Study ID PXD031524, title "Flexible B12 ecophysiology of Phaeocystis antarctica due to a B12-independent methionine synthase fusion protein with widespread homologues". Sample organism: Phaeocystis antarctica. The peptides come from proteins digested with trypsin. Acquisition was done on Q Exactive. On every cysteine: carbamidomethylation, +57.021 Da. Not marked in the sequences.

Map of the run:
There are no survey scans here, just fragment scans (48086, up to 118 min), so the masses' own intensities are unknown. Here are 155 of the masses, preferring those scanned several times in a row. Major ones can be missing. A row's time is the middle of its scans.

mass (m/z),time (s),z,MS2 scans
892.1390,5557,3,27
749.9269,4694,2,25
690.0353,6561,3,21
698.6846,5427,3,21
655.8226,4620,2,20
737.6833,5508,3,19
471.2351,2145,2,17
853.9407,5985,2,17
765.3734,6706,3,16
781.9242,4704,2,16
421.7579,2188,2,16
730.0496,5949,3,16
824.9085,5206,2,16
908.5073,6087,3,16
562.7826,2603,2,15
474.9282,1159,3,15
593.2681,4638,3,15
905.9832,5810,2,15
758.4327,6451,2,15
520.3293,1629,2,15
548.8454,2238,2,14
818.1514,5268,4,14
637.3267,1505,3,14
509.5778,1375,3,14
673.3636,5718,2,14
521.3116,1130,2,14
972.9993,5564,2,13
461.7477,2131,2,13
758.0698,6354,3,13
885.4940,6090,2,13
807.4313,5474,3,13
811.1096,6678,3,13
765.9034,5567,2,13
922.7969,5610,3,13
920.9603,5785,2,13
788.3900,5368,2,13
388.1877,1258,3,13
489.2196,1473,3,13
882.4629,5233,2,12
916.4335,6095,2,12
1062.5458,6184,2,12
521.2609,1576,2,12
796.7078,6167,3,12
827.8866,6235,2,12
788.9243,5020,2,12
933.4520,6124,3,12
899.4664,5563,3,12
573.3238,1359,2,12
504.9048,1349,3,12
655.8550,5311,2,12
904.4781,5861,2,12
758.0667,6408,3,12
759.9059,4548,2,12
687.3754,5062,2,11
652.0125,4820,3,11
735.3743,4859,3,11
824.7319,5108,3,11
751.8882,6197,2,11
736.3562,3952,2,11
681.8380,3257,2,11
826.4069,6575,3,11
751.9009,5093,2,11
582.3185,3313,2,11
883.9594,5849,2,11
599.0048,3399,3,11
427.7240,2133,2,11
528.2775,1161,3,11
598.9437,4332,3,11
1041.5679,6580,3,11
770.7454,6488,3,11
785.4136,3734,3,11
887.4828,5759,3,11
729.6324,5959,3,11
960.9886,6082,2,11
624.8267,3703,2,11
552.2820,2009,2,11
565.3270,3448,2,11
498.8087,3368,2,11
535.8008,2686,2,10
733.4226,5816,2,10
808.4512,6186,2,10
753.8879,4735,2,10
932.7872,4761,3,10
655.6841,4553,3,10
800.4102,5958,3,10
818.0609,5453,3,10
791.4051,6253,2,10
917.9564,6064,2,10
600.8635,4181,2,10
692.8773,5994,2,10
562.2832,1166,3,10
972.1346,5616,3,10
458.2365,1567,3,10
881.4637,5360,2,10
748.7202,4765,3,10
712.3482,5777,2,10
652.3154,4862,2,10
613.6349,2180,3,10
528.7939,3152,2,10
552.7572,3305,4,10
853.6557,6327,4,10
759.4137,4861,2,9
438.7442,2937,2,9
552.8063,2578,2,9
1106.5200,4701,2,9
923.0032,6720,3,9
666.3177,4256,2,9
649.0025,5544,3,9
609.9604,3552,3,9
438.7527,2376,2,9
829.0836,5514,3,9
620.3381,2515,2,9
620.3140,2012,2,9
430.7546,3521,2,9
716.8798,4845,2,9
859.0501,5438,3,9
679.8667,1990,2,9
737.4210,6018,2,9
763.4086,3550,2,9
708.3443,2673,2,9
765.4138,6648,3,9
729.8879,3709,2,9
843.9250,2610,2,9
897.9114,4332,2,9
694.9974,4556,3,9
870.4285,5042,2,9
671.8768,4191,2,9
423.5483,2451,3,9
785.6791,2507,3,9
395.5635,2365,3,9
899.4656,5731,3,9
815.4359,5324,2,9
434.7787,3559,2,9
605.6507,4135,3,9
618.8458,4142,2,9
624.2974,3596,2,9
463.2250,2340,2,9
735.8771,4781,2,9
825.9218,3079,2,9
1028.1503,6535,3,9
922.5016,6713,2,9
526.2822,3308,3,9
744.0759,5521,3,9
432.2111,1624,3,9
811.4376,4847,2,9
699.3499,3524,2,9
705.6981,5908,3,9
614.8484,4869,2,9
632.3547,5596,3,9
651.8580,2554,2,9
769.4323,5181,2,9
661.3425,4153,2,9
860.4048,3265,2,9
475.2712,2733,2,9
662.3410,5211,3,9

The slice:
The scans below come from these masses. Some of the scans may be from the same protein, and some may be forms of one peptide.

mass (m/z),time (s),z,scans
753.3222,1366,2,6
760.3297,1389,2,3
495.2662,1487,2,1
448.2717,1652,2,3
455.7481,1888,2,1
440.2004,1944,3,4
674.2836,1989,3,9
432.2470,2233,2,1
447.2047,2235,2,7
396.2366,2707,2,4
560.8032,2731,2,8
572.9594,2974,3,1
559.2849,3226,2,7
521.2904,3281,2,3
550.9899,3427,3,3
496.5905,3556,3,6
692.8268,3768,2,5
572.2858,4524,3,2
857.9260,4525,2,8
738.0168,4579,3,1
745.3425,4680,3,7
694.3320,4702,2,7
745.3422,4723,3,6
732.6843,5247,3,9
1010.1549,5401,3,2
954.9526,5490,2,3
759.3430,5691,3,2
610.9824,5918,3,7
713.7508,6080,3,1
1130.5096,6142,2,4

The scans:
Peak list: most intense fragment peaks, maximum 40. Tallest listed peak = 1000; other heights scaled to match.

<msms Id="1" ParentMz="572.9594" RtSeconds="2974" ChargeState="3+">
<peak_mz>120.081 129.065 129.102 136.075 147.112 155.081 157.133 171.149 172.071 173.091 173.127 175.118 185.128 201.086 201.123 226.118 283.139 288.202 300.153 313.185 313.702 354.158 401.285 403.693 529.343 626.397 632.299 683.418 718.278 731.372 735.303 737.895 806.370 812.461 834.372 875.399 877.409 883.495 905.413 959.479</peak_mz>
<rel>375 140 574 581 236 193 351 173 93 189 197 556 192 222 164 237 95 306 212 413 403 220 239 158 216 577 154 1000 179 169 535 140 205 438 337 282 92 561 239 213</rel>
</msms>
Annotation: y1 +R at 175.12; y2 +L at 288.20; y3 +I at 401.29; y4 +Q at 529.34; y5 +P at 626.40; y5 2+ at 313.70; y6 +G at 683.42; y7 +E at 812.46; y8 +A at 883.50; b6 at 735.30; b7 +V at 834.37; b8 +A at 905.41; b6-NH3 at 718.28; a7 at 806.37; a8 at 877.41; int. GP at 155.08; int. AE-CO at 173.09; int. AE at 201.09; int. PQ at 226.12; int. GPQ at 283.14; int. VAE at 300.15; imm Y at 136.08
Top hit: NEGRDYVAEGPQILR
ID confidence: 98%

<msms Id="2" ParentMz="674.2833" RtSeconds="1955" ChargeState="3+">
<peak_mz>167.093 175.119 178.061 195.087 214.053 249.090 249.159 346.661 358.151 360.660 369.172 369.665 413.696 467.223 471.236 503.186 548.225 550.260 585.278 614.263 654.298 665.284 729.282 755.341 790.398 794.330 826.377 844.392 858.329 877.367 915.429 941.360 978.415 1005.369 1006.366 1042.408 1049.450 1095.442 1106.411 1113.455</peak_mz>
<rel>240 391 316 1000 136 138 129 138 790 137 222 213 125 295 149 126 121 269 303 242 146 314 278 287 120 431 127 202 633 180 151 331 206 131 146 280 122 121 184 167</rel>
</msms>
Annotation: y1 +R at 175.12; y3 +YE at 467.22; y4 +M[Oxidation] at 614.26; y5 +D at 729.28; y6 +E at 858.33; y7 +M[Oxidation] at 1005.37; y7 2+ at 503.19; y8 +T at 1106.41; b2 +GH at 195.09; b3 +Y at 358.15; b4 +L at 471.24; b5 +N at 585.28; b8 +STA at 844.39; b9 +A at 915.43; y4-CH4SO at 550.26; y5-CH4SO at 665.28; y6-CH4SO at 794.33; y7-CH4SO at 941.36; y8-CH4SO at 1042.41; y9-CH4SO at 1113.46; b6-H2O at 654.30; b7-H2O at 755.34; b8-H2O at 826.38; b8-H2O 2+ at 413.70; a2 at 167.09; int. TM[Oxidation] at 249.09; y7 isotope at 1006.37
Top hit: GHYLNSTAATM[Oxidation]EDM[Oxidation]YER
ID confidence: 99%

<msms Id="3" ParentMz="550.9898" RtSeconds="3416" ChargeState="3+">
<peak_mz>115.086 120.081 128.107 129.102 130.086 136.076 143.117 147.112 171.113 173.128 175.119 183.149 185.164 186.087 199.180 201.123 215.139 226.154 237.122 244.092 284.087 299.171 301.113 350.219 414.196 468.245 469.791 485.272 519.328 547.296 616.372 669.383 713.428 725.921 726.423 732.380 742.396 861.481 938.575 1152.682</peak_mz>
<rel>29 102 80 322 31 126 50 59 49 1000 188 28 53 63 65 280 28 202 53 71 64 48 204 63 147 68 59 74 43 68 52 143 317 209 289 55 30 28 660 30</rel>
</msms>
Annotation: y1 +R at 175.12; y5 at 616.37; y6 +P at 713.43; y8 +PK at 938.58; y8 2+ at 469.79; y9 2+ +V at 519.33; y10 +D at 1152.68; y12 2+ +GQ at 669.38; y13 2+ +L at 725.92; b2 +TV at 201.12; a2 at 173.13; int. LG-CO at 143.12; int. LG at 171.11; int. GQ at 186.09; int. LT at 215.14; int. PK at 226.15; int. QD at 244.09; int. LGQ at 299.17; int. GQD at 301.11; int. LGQD at 414.20; y13 2+ isotope at 726.42
Top hit: TVLGQDVPKPLTQVR
ID confidence: 99%

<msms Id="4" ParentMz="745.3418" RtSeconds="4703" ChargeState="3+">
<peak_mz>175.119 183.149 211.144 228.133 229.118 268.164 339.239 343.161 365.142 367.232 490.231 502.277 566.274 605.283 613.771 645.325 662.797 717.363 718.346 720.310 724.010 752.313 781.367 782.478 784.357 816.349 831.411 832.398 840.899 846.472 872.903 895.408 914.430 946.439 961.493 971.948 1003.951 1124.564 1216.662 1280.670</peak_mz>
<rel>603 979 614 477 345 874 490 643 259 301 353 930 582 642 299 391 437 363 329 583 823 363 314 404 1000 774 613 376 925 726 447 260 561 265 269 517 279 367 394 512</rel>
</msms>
Annotation: y1 +R at 175.12; y4 +PFM[Oxidation] at 566.27; y6 +SQ at 781.37; y7 +N at 895.41; y12 2+ at 752.31; y13 2+ +K at 816.35; y14 2+ +L at 872.90; y15 2+ +F at 946.44; y16 2+ +D at 1003.95; b3 +GGL at 228.13; b4 +D at 343.16; b5 +F at 490.23; b11 2+ at 613.77; y4-CH4SO at 502.28; y7-CH4SO at 831.41; y12-CH4SO 2+ at 720.31; y13-CH4SO 2+ at 784.36; y14-CH4SO 2+ at 840.90; y16-CH4SO 2+ at 971.95; parent-CH4SO 3+ at 724.01
Top hit: GGLDFLKDDENINSQPFM[Oxidation]R plus a sodium ion in place of a proton (+21.982 Da), site not determined
ID confidence: 85%
Other possibilities: GGLDFLKDDENINSQP[Oxidation]FMR with a sodium ion in place of a proton (+21.982 Da) (unlocalised) 5%
Positional isomers that this scan does not fully resolve.

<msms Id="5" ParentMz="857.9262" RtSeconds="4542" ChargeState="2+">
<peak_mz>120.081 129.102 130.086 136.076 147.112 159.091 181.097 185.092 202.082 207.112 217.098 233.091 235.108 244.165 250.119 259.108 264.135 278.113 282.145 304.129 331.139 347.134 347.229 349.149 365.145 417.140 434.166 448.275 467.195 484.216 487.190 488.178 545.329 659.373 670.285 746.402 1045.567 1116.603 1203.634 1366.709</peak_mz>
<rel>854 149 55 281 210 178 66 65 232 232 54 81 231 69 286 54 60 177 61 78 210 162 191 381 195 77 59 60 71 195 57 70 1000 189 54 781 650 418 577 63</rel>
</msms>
Annotation: y1 +K at 147.11; y3 +TV at 347.23; y4 +T at 448.28; y5 +P at 545.33; y6 +N at 659.37; y7 +S at 746.40; y9 +WL at 1045.57; y10 +A at 1116.60; y11 +S at 1203.63; y12 +Y at 1366.71; b2 +FS at 235.11; b3 +N at 349.15; b6 +YSA at 670.29; y1-H2O at 129.10; y1-NH3 at 130.09; b2-H2O at 217.10; b3-H2O at 331.14; a2 at 207.11; int. SN at 202.08; int. NY-CO at 250.12; int. NY at 278.11; int. SNY-H2O at 347.13; int. SNY at 365.15; imm F at 120.08; imm Y at 136.08; imm W at 159.09
Top hit: FSNYSAWLSNPTTVK
ID confidence: 99%

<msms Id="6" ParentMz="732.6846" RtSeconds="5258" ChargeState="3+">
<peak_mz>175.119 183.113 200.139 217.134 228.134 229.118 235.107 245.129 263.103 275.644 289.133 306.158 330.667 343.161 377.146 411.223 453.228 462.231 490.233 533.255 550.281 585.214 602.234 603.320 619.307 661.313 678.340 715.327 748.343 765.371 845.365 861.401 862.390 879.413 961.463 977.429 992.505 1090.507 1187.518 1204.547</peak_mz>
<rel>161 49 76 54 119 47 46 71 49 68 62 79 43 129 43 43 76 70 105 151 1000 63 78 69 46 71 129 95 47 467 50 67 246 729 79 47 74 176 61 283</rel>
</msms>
Against scan 4, the neutral mass is about 37.97 Da lighter. Recurring here: scan 4's b3, b4, b5 and y1.
Annotation: y1 +R at 175.12; y2 +M at 306.16; y3 +F at 453.23; y4 +P at 550.28; y4 2+ at 275.64; y5 +Q at 678.34; y6 +S at 765.37; y7 +N at 879.41; y8 +I at 992.51; b3 +GGL at 228.13; b4 +D at 343.16; b5 +F at 490.23; b6 +L at 603.32; b9 +KDD at 961.46; b10 +E at 1090.51; b11 +N at 1204.55; y2-NH3 at 289.13; y4-NH3 at 533.26; y5-NH3 at 661.31; y6-NH3 at 748.34; y7-H2O at 861.40; y7-NH3 at 862.39; b11-NH3 at 1187.52; a3 at 200.14; int. PF-CO at 217.13; int. LD at 229.12; int. DF-CO at 235.11; int. PF at 245.13; int. DF at 263.10
Top hit: GGLDFLKDDENINSQPFMR
ID confidence: 99%

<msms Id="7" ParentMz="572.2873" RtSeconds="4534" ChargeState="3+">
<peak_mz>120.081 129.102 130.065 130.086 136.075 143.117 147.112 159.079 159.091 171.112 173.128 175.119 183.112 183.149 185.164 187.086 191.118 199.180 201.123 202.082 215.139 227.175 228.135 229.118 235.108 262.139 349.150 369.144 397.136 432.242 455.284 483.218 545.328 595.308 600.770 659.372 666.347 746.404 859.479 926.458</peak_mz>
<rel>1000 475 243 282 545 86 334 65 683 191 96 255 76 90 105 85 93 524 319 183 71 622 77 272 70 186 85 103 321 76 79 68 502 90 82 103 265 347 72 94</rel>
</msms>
Same neutral mass as scan 5, at another charge and at about the same time. Recurring here: scan 5's b2, b3, y1, y5, y6 and y7.
Annotation: y1 +K at 147.11; y5 at 545.33; y6 +N at 659.37; y7 +S at 746.40; y8 +L at 859.48; b2 +FS at 235.11; b3 +N at 349.15; y1-H2O at 129.10; y1-NH3 at 130.09; int. LS-CO at 173.13; int. LS-H2O at 183.11; int. LS at 201.12; int. SN at 202.08; imm F at 120.08; imm Y at 136.08; imm W at 159.09
Top hit: FSNYSAWLSNPTTVK
ID confidence: 99%

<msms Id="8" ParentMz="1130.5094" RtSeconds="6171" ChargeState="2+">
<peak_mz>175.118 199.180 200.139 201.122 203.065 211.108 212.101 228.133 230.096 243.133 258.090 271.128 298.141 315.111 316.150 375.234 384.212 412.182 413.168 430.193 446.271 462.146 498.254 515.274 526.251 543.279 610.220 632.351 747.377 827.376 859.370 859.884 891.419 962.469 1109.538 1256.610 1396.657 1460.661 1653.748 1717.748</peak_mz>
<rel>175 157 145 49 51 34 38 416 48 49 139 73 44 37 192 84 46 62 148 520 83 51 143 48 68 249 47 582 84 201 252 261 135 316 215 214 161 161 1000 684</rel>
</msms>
Annotation: -
Top hit: no confident match

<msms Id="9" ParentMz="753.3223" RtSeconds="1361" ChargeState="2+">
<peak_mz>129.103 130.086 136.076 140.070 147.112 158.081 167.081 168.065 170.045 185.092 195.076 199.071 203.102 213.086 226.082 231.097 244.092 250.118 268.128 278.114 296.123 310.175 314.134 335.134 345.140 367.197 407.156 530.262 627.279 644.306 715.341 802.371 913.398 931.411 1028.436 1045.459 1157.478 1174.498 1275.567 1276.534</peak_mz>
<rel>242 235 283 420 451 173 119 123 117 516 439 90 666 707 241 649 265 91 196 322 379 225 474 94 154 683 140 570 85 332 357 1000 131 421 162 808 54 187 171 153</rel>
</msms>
Annotation: y1 +K at 147.11; y2 +Y at 310.18; y3 +G at 367.20; y4 +Y at 530.26; y5 +N at 644.31; y6 +A at 715.34; y7 +S at 802.37; y8 +E at 931.41; y9 +N at 1045.46; y10 +E at 1174.50; b2 +ET at 231.10; y1-H2O at 129.10; y1-NH3 at 130.09; y5-NH3 at 627.28; y8-H2O at 913.40; y9-NH3 at 1028.44; y10-NH3 at 1157.48; b2-H2O at 213.09; b3-H2O at 314.13; a2 at 203.10; int. EN-H2O at 226.08; int. EN at 244.09; int. NY-CO at 250.12; int. NY at 278.11; int. NYG at 335.13; int. TEN at 345.14; imm Y at 136.08
Top hit: ETTENESANYGYK
ID confidence: 99%

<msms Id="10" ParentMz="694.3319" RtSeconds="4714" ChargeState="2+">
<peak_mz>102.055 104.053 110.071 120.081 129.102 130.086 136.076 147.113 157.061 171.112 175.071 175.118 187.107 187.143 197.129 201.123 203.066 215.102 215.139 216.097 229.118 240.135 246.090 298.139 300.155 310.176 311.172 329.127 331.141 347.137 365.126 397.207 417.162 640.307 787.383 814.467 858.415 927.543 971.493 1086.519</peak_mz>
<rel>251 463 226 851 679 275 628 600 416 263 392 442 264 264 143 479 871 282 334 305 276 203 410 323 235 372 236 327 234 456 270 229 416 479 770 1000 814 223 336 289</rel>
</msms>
Annotation: y1 +K at 147.11; y2 +Y at 310.18; y5 +GCL at 640.31; y6 +F at 787.38; y7 +A at 858.42; y8 +L at 971.49; y9 +D at 1086.52; b2 +SD at 203.07; b4 +VD at 417.16; y1-H2O at 129.10; y1-NH3 at 130.09; a2 at 175.07; int. DV-CO at 187.11; int. DL-CO at 201.12; int. DV at 215.10; int. DL at 229.12; int. DLA at 300.16; int. GCL at 331.14; int. FGC at 365.13; imm F at 120.08; imm Y at 136.08
Top hit: SDVDLAFGCLYK
ID confidence: 99%

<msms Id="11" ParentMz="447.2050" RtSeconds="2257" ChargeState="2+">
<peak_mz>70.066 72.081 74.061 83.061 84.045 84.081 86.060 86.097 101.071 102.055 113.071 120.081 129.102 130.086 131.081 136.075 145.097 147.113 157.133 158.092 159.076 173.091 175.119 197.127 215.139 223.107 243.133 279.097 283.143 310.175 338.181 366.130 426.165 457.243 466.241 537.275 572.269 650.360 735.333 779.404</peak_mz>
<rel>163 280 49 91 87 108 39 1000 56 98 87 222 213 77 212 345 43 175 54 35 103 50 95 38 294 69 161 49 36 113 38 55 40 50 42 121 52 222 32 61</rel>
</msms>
Annotation: y1 +K at 147.11; y2 +Y at 310.18; y3 +F at 457.24; y4 +D at 572.27; y5 +Y at 735.33; b2 +AS at 159.08; y1-H2O at 129.10; y1-NH3 at 130.09; a2 at 131.08; int. SYD at 366.13; int. YDF at 426.17; imm K-NH3 at 84.08; imm F at 120.08; imm Y at 136.08
Top hit: ASYDFYK
ID confidence: 99%
Apparently also in the isolation window: LELAQYR (2+), giving y1 at 175.12; b2 at 243.13; y2 at 338.18; y3 at 466.24; y4 at 537.28; y5 at 650.36; y6 at 779.40

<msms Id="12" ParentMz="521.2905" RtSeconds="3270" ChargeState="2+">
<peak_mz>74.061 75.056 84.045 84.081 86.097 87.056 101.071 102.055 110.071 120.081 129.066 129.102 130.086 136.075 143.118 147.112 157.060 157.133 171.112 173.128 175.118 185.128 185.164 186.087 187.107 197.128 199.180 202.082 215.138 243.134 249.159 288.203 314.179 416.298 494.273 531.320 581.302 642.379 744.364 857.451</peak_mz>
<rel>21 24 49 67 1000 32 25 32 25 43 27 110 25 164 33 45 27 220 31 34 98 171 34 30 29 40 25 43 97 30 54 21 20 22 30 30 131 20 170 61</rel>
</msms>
Annotation: y1 +R at 175.12; y4 +YVG at 494.27; y5 +S at 581.30; y6 +Y at 744.36; y7 +I at 857.45; b2 +AL at 185.13; y3-NH3 at 314.18; a2 at 157.13; imm L/I at 86.10; imm Y at 136.08
Top hit: ALIYSYVGR
ID confidence: 99%

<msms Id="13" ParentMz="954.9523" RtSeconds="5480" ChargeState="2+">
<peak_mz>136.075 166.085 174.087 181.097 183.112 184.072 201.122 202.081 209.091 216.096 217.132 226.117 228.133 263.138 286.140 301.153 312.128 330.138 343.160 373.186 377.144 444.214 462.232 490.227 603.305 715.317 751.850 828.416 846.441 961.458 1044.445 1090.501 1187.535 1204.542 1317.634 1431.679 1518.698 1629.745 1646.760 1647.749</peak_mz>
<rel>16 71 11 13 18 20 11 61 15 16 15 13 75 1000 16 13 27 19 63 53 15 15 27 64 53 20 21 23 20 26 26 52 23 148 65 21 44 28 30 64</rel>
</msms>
Relative to scan 6, the neutral mass is about 287.14 Da lighter. The peaks in common include scan 6's b3, b4, b5, b9, b10 and b11. Moved by the same mass: scan 6's y3 to 166.09 (y1 here), y4 to 263.14 (y2 here).
Annotation: y1 +F at 166.09; y2 +P at 263.14; b3 +GGL at 228.13; b4 +D at 343.16; b5 +F at 490.23; b6 +L at 603.31; b9 +KDD at 961.46; b10 +E at 1090.50; b11 +N at 1204.54; b12 +I at 1317.63; b13 +N at 1431.68; b14 +S at 1518.70; b15 +Q at 1646.76; y3-H2O at 373.19; b8-H2O at 828.42; b15-NH3 at 1629.75; a5 at 462.23; int. NS-CO at 174.09; int. NS-H2O at 184.07; int. NS at 202.08; int. SQ at 216.10; int. QP at 226.12; int. GLD at 286.14; int. NSQ-H2O at 312.13; int. NSQ at 330.14
Top hit: GGLDFLKDDENINSQPF
ID confidence: 99%

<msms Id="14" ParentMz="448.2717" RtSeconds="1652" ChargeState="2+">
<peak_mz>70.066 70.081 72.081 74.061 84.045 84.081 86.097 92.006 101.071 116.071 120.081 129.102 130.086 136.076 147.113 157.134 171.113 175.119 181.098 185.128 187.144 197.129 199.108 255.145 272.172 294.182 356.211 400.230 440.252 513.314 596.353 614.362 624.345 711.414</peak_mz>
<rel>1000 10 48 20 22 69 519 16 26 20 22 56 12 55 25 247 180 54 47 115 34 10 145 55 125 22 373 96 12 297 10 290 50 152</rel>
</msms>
Annotation: y1 +R at 175.12; y2 +P at 272.17; y3 +Q at 400.23; y4 +I at 513.31; y5 +T at 614.36; y6 +P at 711.41; y6 2+ at 356.21; b2 +LA at 185.13; y2-NH3 at 255.15; y5-H2O at 596.35; a2 at 157.13; int. PT-CO at 171.11; int. PT-H2O at 181.10; int. PT at 199.11; int. PTIQ at 440.25; imm P at 70.07; imm T at 74.06; imm Q-NH3 at 84.05; imm L/I at 86.10; imm Q at 101.07
Top hit: LAPTIQPR
ID confidence: 99%

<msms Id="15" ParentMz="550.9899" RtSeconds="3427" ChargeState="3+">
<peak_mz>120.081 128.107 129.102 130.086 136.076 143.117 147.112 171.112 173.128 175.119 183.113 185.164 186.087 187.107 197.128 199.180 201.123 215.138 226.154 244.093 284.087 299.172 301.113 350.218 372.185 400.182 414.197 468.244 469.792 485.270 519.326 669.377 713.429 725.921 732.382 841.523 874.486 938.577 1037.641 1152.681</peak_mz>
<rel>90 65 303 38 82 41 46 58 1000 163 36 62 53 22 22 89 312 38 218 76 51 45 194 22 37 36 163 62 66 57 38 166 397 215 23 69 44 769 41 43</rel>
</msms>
The same precursor as scan 3 and at about the same time. The peaks in common include that scan's y1, y6, y8, y8 2+, y9 2+, y10, y12 2+ and y13 2+.
Annotation: y1 +R at 175.12; y6 at 713.43; y7 +K at 841.52; y8 +P at 938.58; y8 2+ at 469.79; y9 +V at 1037.64; y9 2+ at 519.33; y10 +D at 1152.68; y12 2+ +GQ at 669.38; y13 2+ +L at 725.92; b2 +TV at 201.12; b2-H2O at 183.11; a2 at 173.13; int. LG-CO at 143.12; int. LG at 171.11; int. GQ at 186.09; int. VP at 197.13; int. LT at 215.14; int. PK at 226.15; int. QD at 244.09; int. LGQ at 299.17; int. GQD at 301.11; int. GQDV at 400.18; int. LGQD at 414.20
Top hit: TVLGQDVPKPLTQVR
ID confidence: 99%

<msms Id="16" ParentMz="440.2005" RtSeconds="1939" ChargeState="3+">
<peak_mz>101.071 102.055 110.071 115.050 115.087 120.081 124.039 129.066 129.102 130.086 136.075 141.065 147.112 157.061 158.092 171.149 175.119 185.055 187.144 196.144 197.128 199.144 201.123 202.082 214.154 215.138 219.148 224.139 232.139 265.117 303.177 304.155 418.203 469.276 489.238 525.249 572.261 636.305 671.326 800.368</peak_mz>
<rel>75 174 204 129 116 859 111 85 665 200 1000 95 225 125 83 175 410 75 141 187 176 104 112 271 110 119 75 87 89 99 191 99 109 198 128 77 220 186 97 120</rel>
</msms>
Annotation: y1 +R at 175.12; y4 +MHE at 572.26; y5 +V at 671.33; y6 +E at 800.37; b2 +SN at 202.08; y1-NH3 at 158.09; b2-NH3 at 185.06; imm E at 102.06; imm H at 110.07
Top hit: SNLGM[Oxidation]EVMHER
ID confidence: 99%

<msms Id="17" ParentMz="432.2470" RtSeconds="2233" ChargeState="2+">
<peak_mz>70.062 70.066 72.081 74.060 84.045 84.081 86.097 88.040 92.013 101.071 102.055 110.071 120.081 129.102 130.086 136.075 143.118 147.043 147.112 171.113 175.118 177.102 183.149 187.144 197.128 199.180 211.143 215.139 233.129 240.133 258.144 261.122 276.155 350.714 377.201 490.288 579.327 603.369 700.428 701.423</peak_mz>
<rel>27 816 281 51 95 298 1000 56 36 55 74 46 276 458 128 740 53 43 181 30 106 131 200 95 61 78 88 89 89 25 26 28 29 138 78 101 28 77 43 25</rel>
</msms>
Annotation: y1 +K at 147.11; y2 +E at 276.16; y3 +T at 377.20; y4 +L at 490.29; y5 +I at 603.37; y6 2+ +P at 350.71; b2 +YP at 261.12; y1-H2O at 129.10; y1-NH3 at 130.09; y2-H2O at 258.14; a2 at 233.13; int. PI-CO at 183.15; int. LT-CO at 187.14; int. LT-H2O at 197.13; int. PI at 211.14; int. LT at 215.14; imm P at 70.07; imm T at 74.06; imm E-H2O at 84.05; imm K-NH3 at 84.08; imm L/I at 86.10; imm E at 102.06; imm Y at 136.08
Top hit: YPILTEK
ID confidence: 99%

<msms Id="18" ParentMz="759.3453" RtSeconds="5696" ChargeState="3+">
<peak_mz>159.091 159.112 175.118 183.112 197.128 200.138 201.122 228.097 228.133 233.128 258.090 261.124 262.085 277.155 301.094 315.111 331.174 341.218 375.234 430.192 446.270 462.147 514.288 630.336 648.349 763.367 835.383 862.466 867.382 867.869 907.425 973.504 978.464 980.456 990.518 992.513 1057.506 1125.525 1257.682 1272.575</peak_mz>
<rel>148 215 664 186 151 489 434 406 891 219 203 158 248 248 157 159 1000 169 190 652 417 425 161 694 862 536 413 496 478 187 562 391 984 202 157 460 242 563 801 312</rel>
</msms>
Annotation: y1 +R at 175.12; y3 +SL at 375.23; y4 +A at 446.27; y7 +QDW[Dioxidation] at 907.43; y8 +A at 978.46; y9 +F at 1125.53; b4 at 430.19; int. PCG at 315.11; int. INL at 341.22; int. PCGM[Oxidation] at 462.15; imm W at 159.09
Top hit: SDINLPCGM[Oxidation]FFAQDW[Dioxidation]ASLR
ID confidence: 35%

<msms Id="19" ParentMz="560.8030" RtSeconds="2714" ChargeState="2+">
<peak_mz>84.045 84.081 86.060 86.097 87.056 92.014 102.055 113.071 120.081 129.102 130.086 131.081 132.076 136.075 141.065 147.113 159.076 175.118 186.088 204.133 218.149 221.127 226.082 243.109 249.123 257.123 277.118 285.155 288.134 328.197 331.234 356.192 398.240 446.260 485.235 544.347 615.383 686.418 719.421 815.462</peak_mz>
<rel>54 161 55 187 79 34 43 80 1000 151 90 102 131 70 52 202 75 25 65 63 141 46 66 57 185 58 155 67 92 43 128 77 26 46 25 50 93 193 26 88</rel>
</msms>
Annotation: y1 +K at 147.11; y2 +A at 218.15; y3 +I at 331.23; y5 +NV at 544.35; y6 +A at 615.38; y7 +A at 686.42; y8 +E at 815.46; b2 +GT at 159.08; y1-H2O at 129.10; y1-NH3 at 130.09; b2-H2O at 141.07; b3-H2O at 288.13; a2 at 131.08; int. AN at 186.09; int. TF-CO at 221.13; int. TF at 249.12; int. AAN at 257.12; int. FE at 277.12; int. ANV at 285.16; int. AANV at 356.19; int. ANVI at 398.24; imm E-H2O at 84.05; imm K-NH3 at 84.08; imm L/I at 86.10; imm N at 87.06; imm E at 102.06; imm F at 120.08
Top hit: GTFEAANVIAK
ID confidence: 99%

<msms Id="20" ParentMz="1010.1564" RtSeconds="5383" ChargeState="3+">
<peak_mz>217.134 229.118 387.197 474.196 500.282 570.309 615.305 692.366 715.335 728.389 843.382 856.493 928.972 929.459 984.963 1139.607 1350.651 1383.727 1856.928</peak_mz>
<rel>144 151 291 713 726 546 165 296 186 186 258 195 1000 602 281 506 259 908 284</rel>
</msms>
Annotation: y3 +PDR at 387.20; y4 +I at 500.28; y5 +D at 615.31; y6 +L at 728.39; y7 +K at 856.49; y10 +PAD at 1139.61; y10 2+ at 570.31; y12 +PF at 1383.73; y12 2+ at 692.37; y17 at 1856.93; y17 2+ at 928.97; b2 +EV at 229.12; int. PGGFD at 474.20
Top hit: EVTPSSGSDALQPGGFDPFPADKLDIPDR
ID confidence: 90%

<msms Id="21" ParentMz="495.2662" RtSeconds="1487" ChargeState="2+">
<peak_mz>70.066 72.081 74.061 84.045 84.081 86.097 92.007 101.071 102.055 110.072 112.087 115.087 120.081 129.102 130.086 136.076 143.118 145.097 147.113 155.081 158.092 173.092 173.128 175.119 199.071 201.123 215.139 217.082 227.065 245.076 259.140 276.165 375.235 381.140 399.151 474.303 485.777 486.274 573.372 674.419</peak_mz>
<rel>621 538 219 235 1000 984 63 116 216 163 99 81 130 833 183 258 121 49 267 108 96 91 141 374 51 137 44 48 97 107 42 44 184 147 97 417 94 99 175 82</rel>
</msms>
Annotation: y1 +R at 175.12; y2 +T at 276.17; y3 +V at 375.24; y4 +V at 474.30; y5 +V at 573.37; y6 +T at 674.42; b2 +ED at 245.08; y1-NH3 at 158.09; y2-NH3 at 259.14; b2-H2O at 227.07; b4-H2O at 399.15; a1 at 102.06; a2 at 217.08; imm V at 72.08; imm T at 74.06; imm E-H2O at 84.05; imm R-NH3 at 112.09
Top hit: EDATVVVTR
ID confidence: 99%

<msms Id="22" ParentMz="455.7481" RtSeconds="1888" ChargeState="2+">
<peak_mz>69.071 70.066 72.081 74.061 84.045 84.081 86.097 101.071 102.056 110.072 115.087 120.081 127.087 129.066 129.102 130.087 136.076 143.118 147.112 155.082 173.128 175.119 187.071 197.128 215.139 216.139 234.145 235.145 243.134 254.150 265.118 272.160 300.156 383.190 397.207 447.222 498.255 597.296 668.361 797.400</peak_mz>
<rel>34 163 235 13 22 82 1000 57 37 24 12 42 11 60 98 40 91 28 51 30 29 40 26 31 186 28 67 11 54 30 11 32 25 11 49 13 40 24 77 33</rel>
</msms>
Annotation: y1 +K at 147.11; y2 +S at 234.15; y3 +Y at 397.21; y4 +T at 498.26; y6 +GL at 668.36; y7 +E at 797.40; b2 +IE at 243.13; b3 +G at 300.16; y1-H2O at 129.10; y1-NH3 at 130.09; a2 at 215.14; a3 at 272.16; int. EG at 187.07; int. TY at 265.12; imm T at 74.06; imm E-H2O at 84.05; imm K-NH3 at 84.08; imm L/I at 86.10; imm E at 102.06; imm Y at 136.08
Top hit: IEGLTYSK
ID confidence: 99%

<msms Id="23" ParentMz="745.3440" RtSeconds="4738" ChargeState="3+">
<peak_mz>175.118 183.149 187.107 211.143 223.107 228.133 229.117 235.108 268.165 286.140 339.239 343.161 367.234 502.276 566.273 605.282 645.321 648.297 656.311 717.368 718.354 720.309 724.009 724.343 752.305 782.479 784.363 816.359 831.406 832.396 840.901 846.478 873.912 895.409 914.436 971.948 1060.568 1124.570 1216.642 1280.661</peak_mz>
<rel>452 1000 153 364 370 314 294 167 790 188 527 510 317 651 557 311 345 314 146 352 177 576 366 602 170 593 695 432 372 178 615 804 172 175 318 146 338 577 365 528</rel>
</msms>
Annotation: y1 +R at 175.12; y4 +PFM[Oxidation] at 566.27; y7 +NSQ at 895.41; y12 2+ at 752.31; y13 2+ +K at 816.36; b3 +GGL at 228.13; b4 +D at 343.16; y4-CH4SO at 502.28; y6-CH4SO at 717.37; y7-CH4SO at 831.41; y12-CH4SO 2+ at 720.31; parent-CH4SO 3+ at 724.01; parent-CH4SO 3+ isotope at 724.34
Top hit: GGLDFLKDDENINSQPFM[Oxidation]R plus a sodium ion in place of a proton (+21.982 Da), site not determined
ID confidence: 35%

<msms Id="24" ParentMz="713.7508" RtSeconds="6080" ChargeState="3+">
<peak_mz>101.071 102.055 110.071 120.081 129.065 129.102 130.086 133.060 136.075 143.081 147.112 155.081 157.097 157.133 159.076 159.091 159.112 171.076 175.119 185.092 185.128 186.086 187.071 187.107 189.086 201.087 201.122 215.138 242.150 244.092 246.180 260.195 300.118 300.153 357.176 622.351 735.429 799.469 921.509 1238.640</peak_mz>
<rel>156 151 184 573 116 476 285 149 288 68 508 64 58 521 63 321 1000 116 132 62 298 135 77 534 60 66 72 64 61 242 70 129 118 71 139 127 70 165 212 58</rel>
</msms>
Annotation: -
Top hit: not identified

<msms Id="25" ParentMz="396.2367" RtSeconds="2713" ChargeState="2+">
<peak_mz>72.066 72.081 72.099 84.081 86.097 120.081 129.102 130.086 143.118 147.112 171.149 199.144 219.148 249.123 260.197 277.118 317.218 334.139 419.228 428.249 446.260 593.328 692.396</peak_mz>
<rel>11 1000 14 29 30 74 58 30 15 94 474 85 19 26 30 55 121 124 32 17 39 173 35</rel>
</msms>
Annotation: y1 +K at 147.11; y2 +L at 260.20; y3 +G at 317.22; y4 +E at 446.26; y5 +F at 593.33; y6 +V at 692.40; b2 +VV at 199.14; y1-H2O at 129.10; y1-NH3 at 130.09; y4-H2O at 428.25; a2 at 171.15; int. FE-CO at 249.12; int. FE at 277.12; int. FEG at 334.14; imm V at 72.08; imm K-NH3 at 84.08; imm L/I at 86.10; imm F at 120.08
Top hit: VVFEGLK
ID confidence: 99%

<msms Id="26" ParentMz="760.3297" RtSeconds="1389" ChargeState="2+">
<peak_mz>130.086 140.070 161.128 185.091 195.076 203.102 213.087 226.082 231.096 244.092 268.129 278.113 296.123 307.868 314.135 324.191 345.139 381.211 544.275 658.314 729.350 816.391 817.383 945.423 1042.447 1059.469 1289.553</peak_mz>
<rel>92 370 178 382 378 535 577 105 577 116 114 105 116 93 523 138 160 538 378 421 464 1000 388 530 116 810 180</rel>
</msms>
Annotation: -
Top hit: no confident match

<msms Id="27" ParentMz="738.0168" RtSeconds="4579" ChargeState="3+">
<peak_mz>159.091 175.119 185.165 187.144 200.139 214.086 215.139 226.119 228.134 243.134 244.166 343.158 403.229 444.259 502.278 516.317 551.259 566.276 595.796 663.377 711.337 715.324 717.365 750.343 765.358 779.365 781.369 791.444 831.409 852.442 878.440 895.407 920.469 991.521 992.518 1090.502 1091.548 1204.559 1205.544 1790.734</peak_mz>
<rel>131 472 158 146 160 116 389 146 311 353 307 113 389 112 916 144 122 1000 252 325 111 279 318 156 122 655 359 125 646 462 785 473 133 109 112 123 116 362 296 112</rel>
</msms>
Compared with scan 6, the neutral mass is about 16.00 Da heavier. Shared peaks include that scan's b3, b4, b10, b11 and y1. Shifted by that mass: that scan's y4 to 566.28, y6 to 781.37, y7 to 895.41.
Annotation: y1 +R at 175.12; y4 +PFM[Oxidation] at 566.28; y6 +SQ at 781.37; y7 +N at 895.41; b3 +GGL at 228.13; b4 +D at 343.16; b10 at 1090.50; b11 +N at 1204.56; y4-CH4SO at 502.28; y6-CH4SO at 717.37; y7-CH4SO at 831.41; a3 at 200.14
Top hit: GGLDFLKDDENINSQPFM[Oxidation]R
ID confidence: 90%

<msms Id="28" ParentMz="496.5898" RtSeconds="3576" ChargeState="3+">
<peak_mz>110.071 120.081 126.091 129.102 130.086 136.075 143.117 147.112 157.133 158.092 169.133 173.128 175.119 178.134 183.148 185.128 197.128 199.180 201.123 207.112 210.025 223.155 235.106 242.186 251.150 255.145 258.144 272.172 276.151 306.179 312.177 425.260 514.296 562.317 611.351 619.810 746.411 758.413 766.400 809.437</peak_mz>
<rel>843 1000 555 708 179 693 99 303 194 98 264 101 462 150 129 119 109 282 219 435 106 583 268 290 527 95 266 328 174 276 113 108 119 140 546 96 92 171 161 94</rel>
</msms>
Annotation: y1 +K at 147.11; y2 +E at 276.15; b2 +HL at 251.15; y1-H2O at 129.10; y1-NH3 at 130.09; y2-H2O at 258.14; a2 at 223.16; imm H at 110.07; imm F at 120.08
Top hit: HLPVEM[Oxidation]VFKDEK
ID confidence: 90%

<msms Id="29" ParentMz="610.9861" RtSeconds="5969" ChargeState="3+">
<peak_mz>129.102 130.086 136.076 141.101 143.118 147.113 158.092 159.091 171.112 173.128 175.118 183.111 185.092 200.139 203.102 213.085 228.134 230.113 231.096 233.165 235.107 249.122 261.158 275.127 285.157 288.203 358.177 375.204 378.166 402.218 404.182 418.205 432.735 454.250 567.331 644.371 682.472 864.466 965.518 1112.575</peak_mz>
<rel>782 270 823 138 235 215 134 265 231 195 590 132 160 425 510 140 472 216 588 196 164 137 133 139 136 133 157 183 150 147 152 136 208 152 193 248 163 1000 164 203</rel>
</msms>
Annotation: y1 +R at 175.12; y4 +AAH at 454.25; y5 +L at 567.33; y8 +PAE at 864.47; y8 2+ at 432.74; y9 +T at 965.52; y10 +F at 1112.58; b2 +TE at 231.10; b3 +F at 378.17; y1-NH3 at 158.09; y7-H2O 2+ at 375.20; b2-H2O at 213.09; a2 at 203.10
Top hit: TEFLN[Deamidated]IFTPAELAAHR
ID confidence: 75%
Other possibilities: TEFLNIFTPAELAAHR via the M+1 peak 10%
A deamidated peptide is hard to tell from a heavier isotope of the unmodified one.

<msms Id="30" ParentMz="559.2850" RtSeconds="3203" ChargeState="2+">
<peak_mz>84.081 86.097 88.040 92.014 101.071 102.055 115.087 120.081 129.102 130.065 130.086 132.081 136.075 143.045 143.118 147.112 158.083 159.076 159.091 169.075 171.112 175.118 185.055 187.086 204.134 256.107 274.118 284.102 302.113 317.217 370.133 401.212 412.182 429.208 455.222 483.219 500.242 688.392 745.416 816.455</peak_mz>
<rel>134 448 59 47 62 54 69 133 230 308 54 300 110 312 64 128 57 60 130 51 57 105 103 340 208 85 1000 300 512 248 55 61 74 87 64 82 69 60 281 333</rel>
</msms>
Annotation: y1 +K at 147.11; y2 +G at 204.13; y3 +L at 317.22; y7 at 688.39; y8 +G at 745.42; y9 +A at 816.46; b2 +DW at 302.11; y1-H2O at 129.10; y1-NH3 at 130.09; b2-H2O at 284.10; a1 at 88.04; a2 at 274.12; int. LG-CO at 143.12; int. LG at 171.11; imm K-NH3 at 84.08; imm L/I at 86.10; imm W at 159.09
Top hit: DWAGGSNILGK
ID confidence: 99%

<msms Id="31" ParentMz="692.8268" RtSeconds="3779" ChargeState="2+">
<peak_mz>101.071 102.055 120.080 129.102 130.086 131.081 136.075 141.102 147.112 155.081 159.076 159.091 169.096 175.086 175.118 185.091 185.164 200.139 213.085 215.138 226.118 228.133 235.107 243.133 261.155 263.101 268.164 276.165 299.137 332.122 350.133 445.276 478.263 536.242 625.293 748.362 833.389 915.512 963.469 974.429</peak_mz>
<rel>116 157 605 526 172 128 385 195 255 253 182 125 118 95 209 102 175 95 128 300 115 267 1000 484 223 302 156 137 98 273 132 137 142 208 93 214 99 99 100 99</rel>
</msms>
Annotation: y1 +K at 147.11; y2 +N at 261.16; y4 +AL at 445.28; y8 at 963.47; b2 +DF at 263.10; b3 +S at 350.13; y1-H2O at 129.10; y1-NH3 at 130.09; b3-H2O at 332.12; a2 at 235.11; imm E at 102.06; imm F at 120.08
Top hit: DFSAEELM[Oxidation]ALNK via the M+1 peak
ID confidence: 99%

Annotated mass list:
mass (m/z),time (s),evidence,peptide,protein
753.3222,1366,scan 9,ETTENESANYGYK,psbA
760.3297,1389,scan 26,unlabelled,-
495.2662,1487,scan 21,EDATVVVTR,Vacuolar iron transporter 1.1 (A0A7S0F192)
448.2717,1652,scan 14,LAPTIQPR,psaA
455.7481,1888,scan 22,IEGLTYSK,rpl20
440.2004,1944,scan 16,SNLGM[Oxidation]EVMHER,psbA
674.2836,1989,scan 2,GHYLNSTAATM[Oxidation]EDM[Oxidation]YER,rbcL
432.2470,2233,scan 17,YPILTEK,rpl23
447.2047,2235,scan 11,ASYDFYK,Mitochondrial outer membrane protein porin (A0A7S0HNL0)
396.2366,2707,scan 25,VVFEGLK,rbcL
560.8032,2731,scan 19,GTFEAANVIAK,Mitochondrial outer membrane protein porin (A0A7S0HNL0)
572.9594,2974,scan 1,NEGRDYVAEGPQILR,rbcL
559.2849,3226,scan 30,DWAGGSNILGK,Mitochondrial outer membrane protein porin (A0A7S0HNL0)
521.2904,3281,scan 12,ALIYSYVGR,rpl20
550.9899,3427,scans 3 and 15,TVLGQDVPKPLTQVR,H(+)-exporting diphosphatase (A0A7S0HTM1)
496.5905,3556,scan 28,HLPVEM[Oxidation]VFKDEK,Large ribosomal subunit protein uL6 alpha-beta domain-containing protein (A0A7S0HTH0)
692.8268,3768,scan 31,DFSAEELM[Oxidation]ALNK via the M+1 peak,"1-deoxy-D-xylulose 5-phosphate reductoisomerase, apicoplastic (A0A7S0I114)"
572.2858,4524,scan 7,FSNYSAWLSNPTTVK,psaA
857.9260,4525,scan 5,FSNYSAWLSNPTTVK,psaA
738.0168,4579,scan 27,GGLDFLKDDENINSQPFM[Oxidation]R,rbcL
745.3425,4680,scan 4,"GGLDFLKDDENINSQPFM[Oxidation]R, carrying a sodium ion in place of a proton (+21.982 Da) at an undetermined site (site uncertain)",rbcL
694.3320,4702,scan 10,SDVDLAFGCLYK,Mitochondrial outer membrane protein porin (A0A7S0HNL0)
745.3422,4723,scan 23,GGLDFLKDDENINSQPFM[Oxidation]R + a sodium ion in place of a proton (+21.982 Da) (site open) (only a guess),"rbcL, if the peptide is right"
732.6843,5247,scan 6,GGLDFLKDDENINSQPFMR,rbcL
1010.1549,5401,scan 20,EVTPSSGSDALQPGGFDPFPADKLDIPDR,Uncharacterized protein (A0A7S0I0U9)
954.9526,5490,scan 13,GGLDFLKDDENINSQPF,rbcL
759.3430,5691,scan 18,SDINLPCGM[Oxidation]FFAQDW[Dioxidation]ASLR (only a guess),"rbcL, if the peptide is right"
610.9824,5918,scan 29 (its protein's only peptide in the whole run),TEFLN[Deamidated]IFTPAELAAHR (uncertain),Uncharacterized protein (A0A7S0HMH9) (rests on one peptide)
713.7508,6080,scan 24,unlabelled,-
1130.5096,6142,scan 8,unlabelled,-

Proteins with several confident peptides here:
- Scans 1, 2, 4, 6, 13, 25 and 27: 5 peptides of Ribulose bisphosphate carboxylase large chain (rbcL, G9FID8). These scans cover residues 192-217, 241-257 and 435-449 of its 488 residues. Scans 18 and 23 may belong here too.
- Scans 5, 7 and 14: 2 peptides of Photosystem I P700 chlorophyll a apoprotein A1 (psaA, G9FI90). These scans cover residues 98-112 and 710-717 of its 752 residues.
- Scans 9 and 16: 2 peptides of Photosystem II protein D1 (psbA, G9FI60). These scans cover residues 226-238 and 324-334 of its 360 residues.
- Scans 10, 11, 19 and 30: 4 peptides of Mitochondrial outer membrane protein porin (PANT1444_LOCUS14266, A0A7S0HNL0). These scans cover residues 36-46, 100-110, 147-153 and 238-249 of its 306 residues.
- Scans 12 and 22: 2 peptides of Ribosomal protein L20 (rpl20, G9FIE1). These scans cover residues 42-50 and 71-78 of its 113 residues.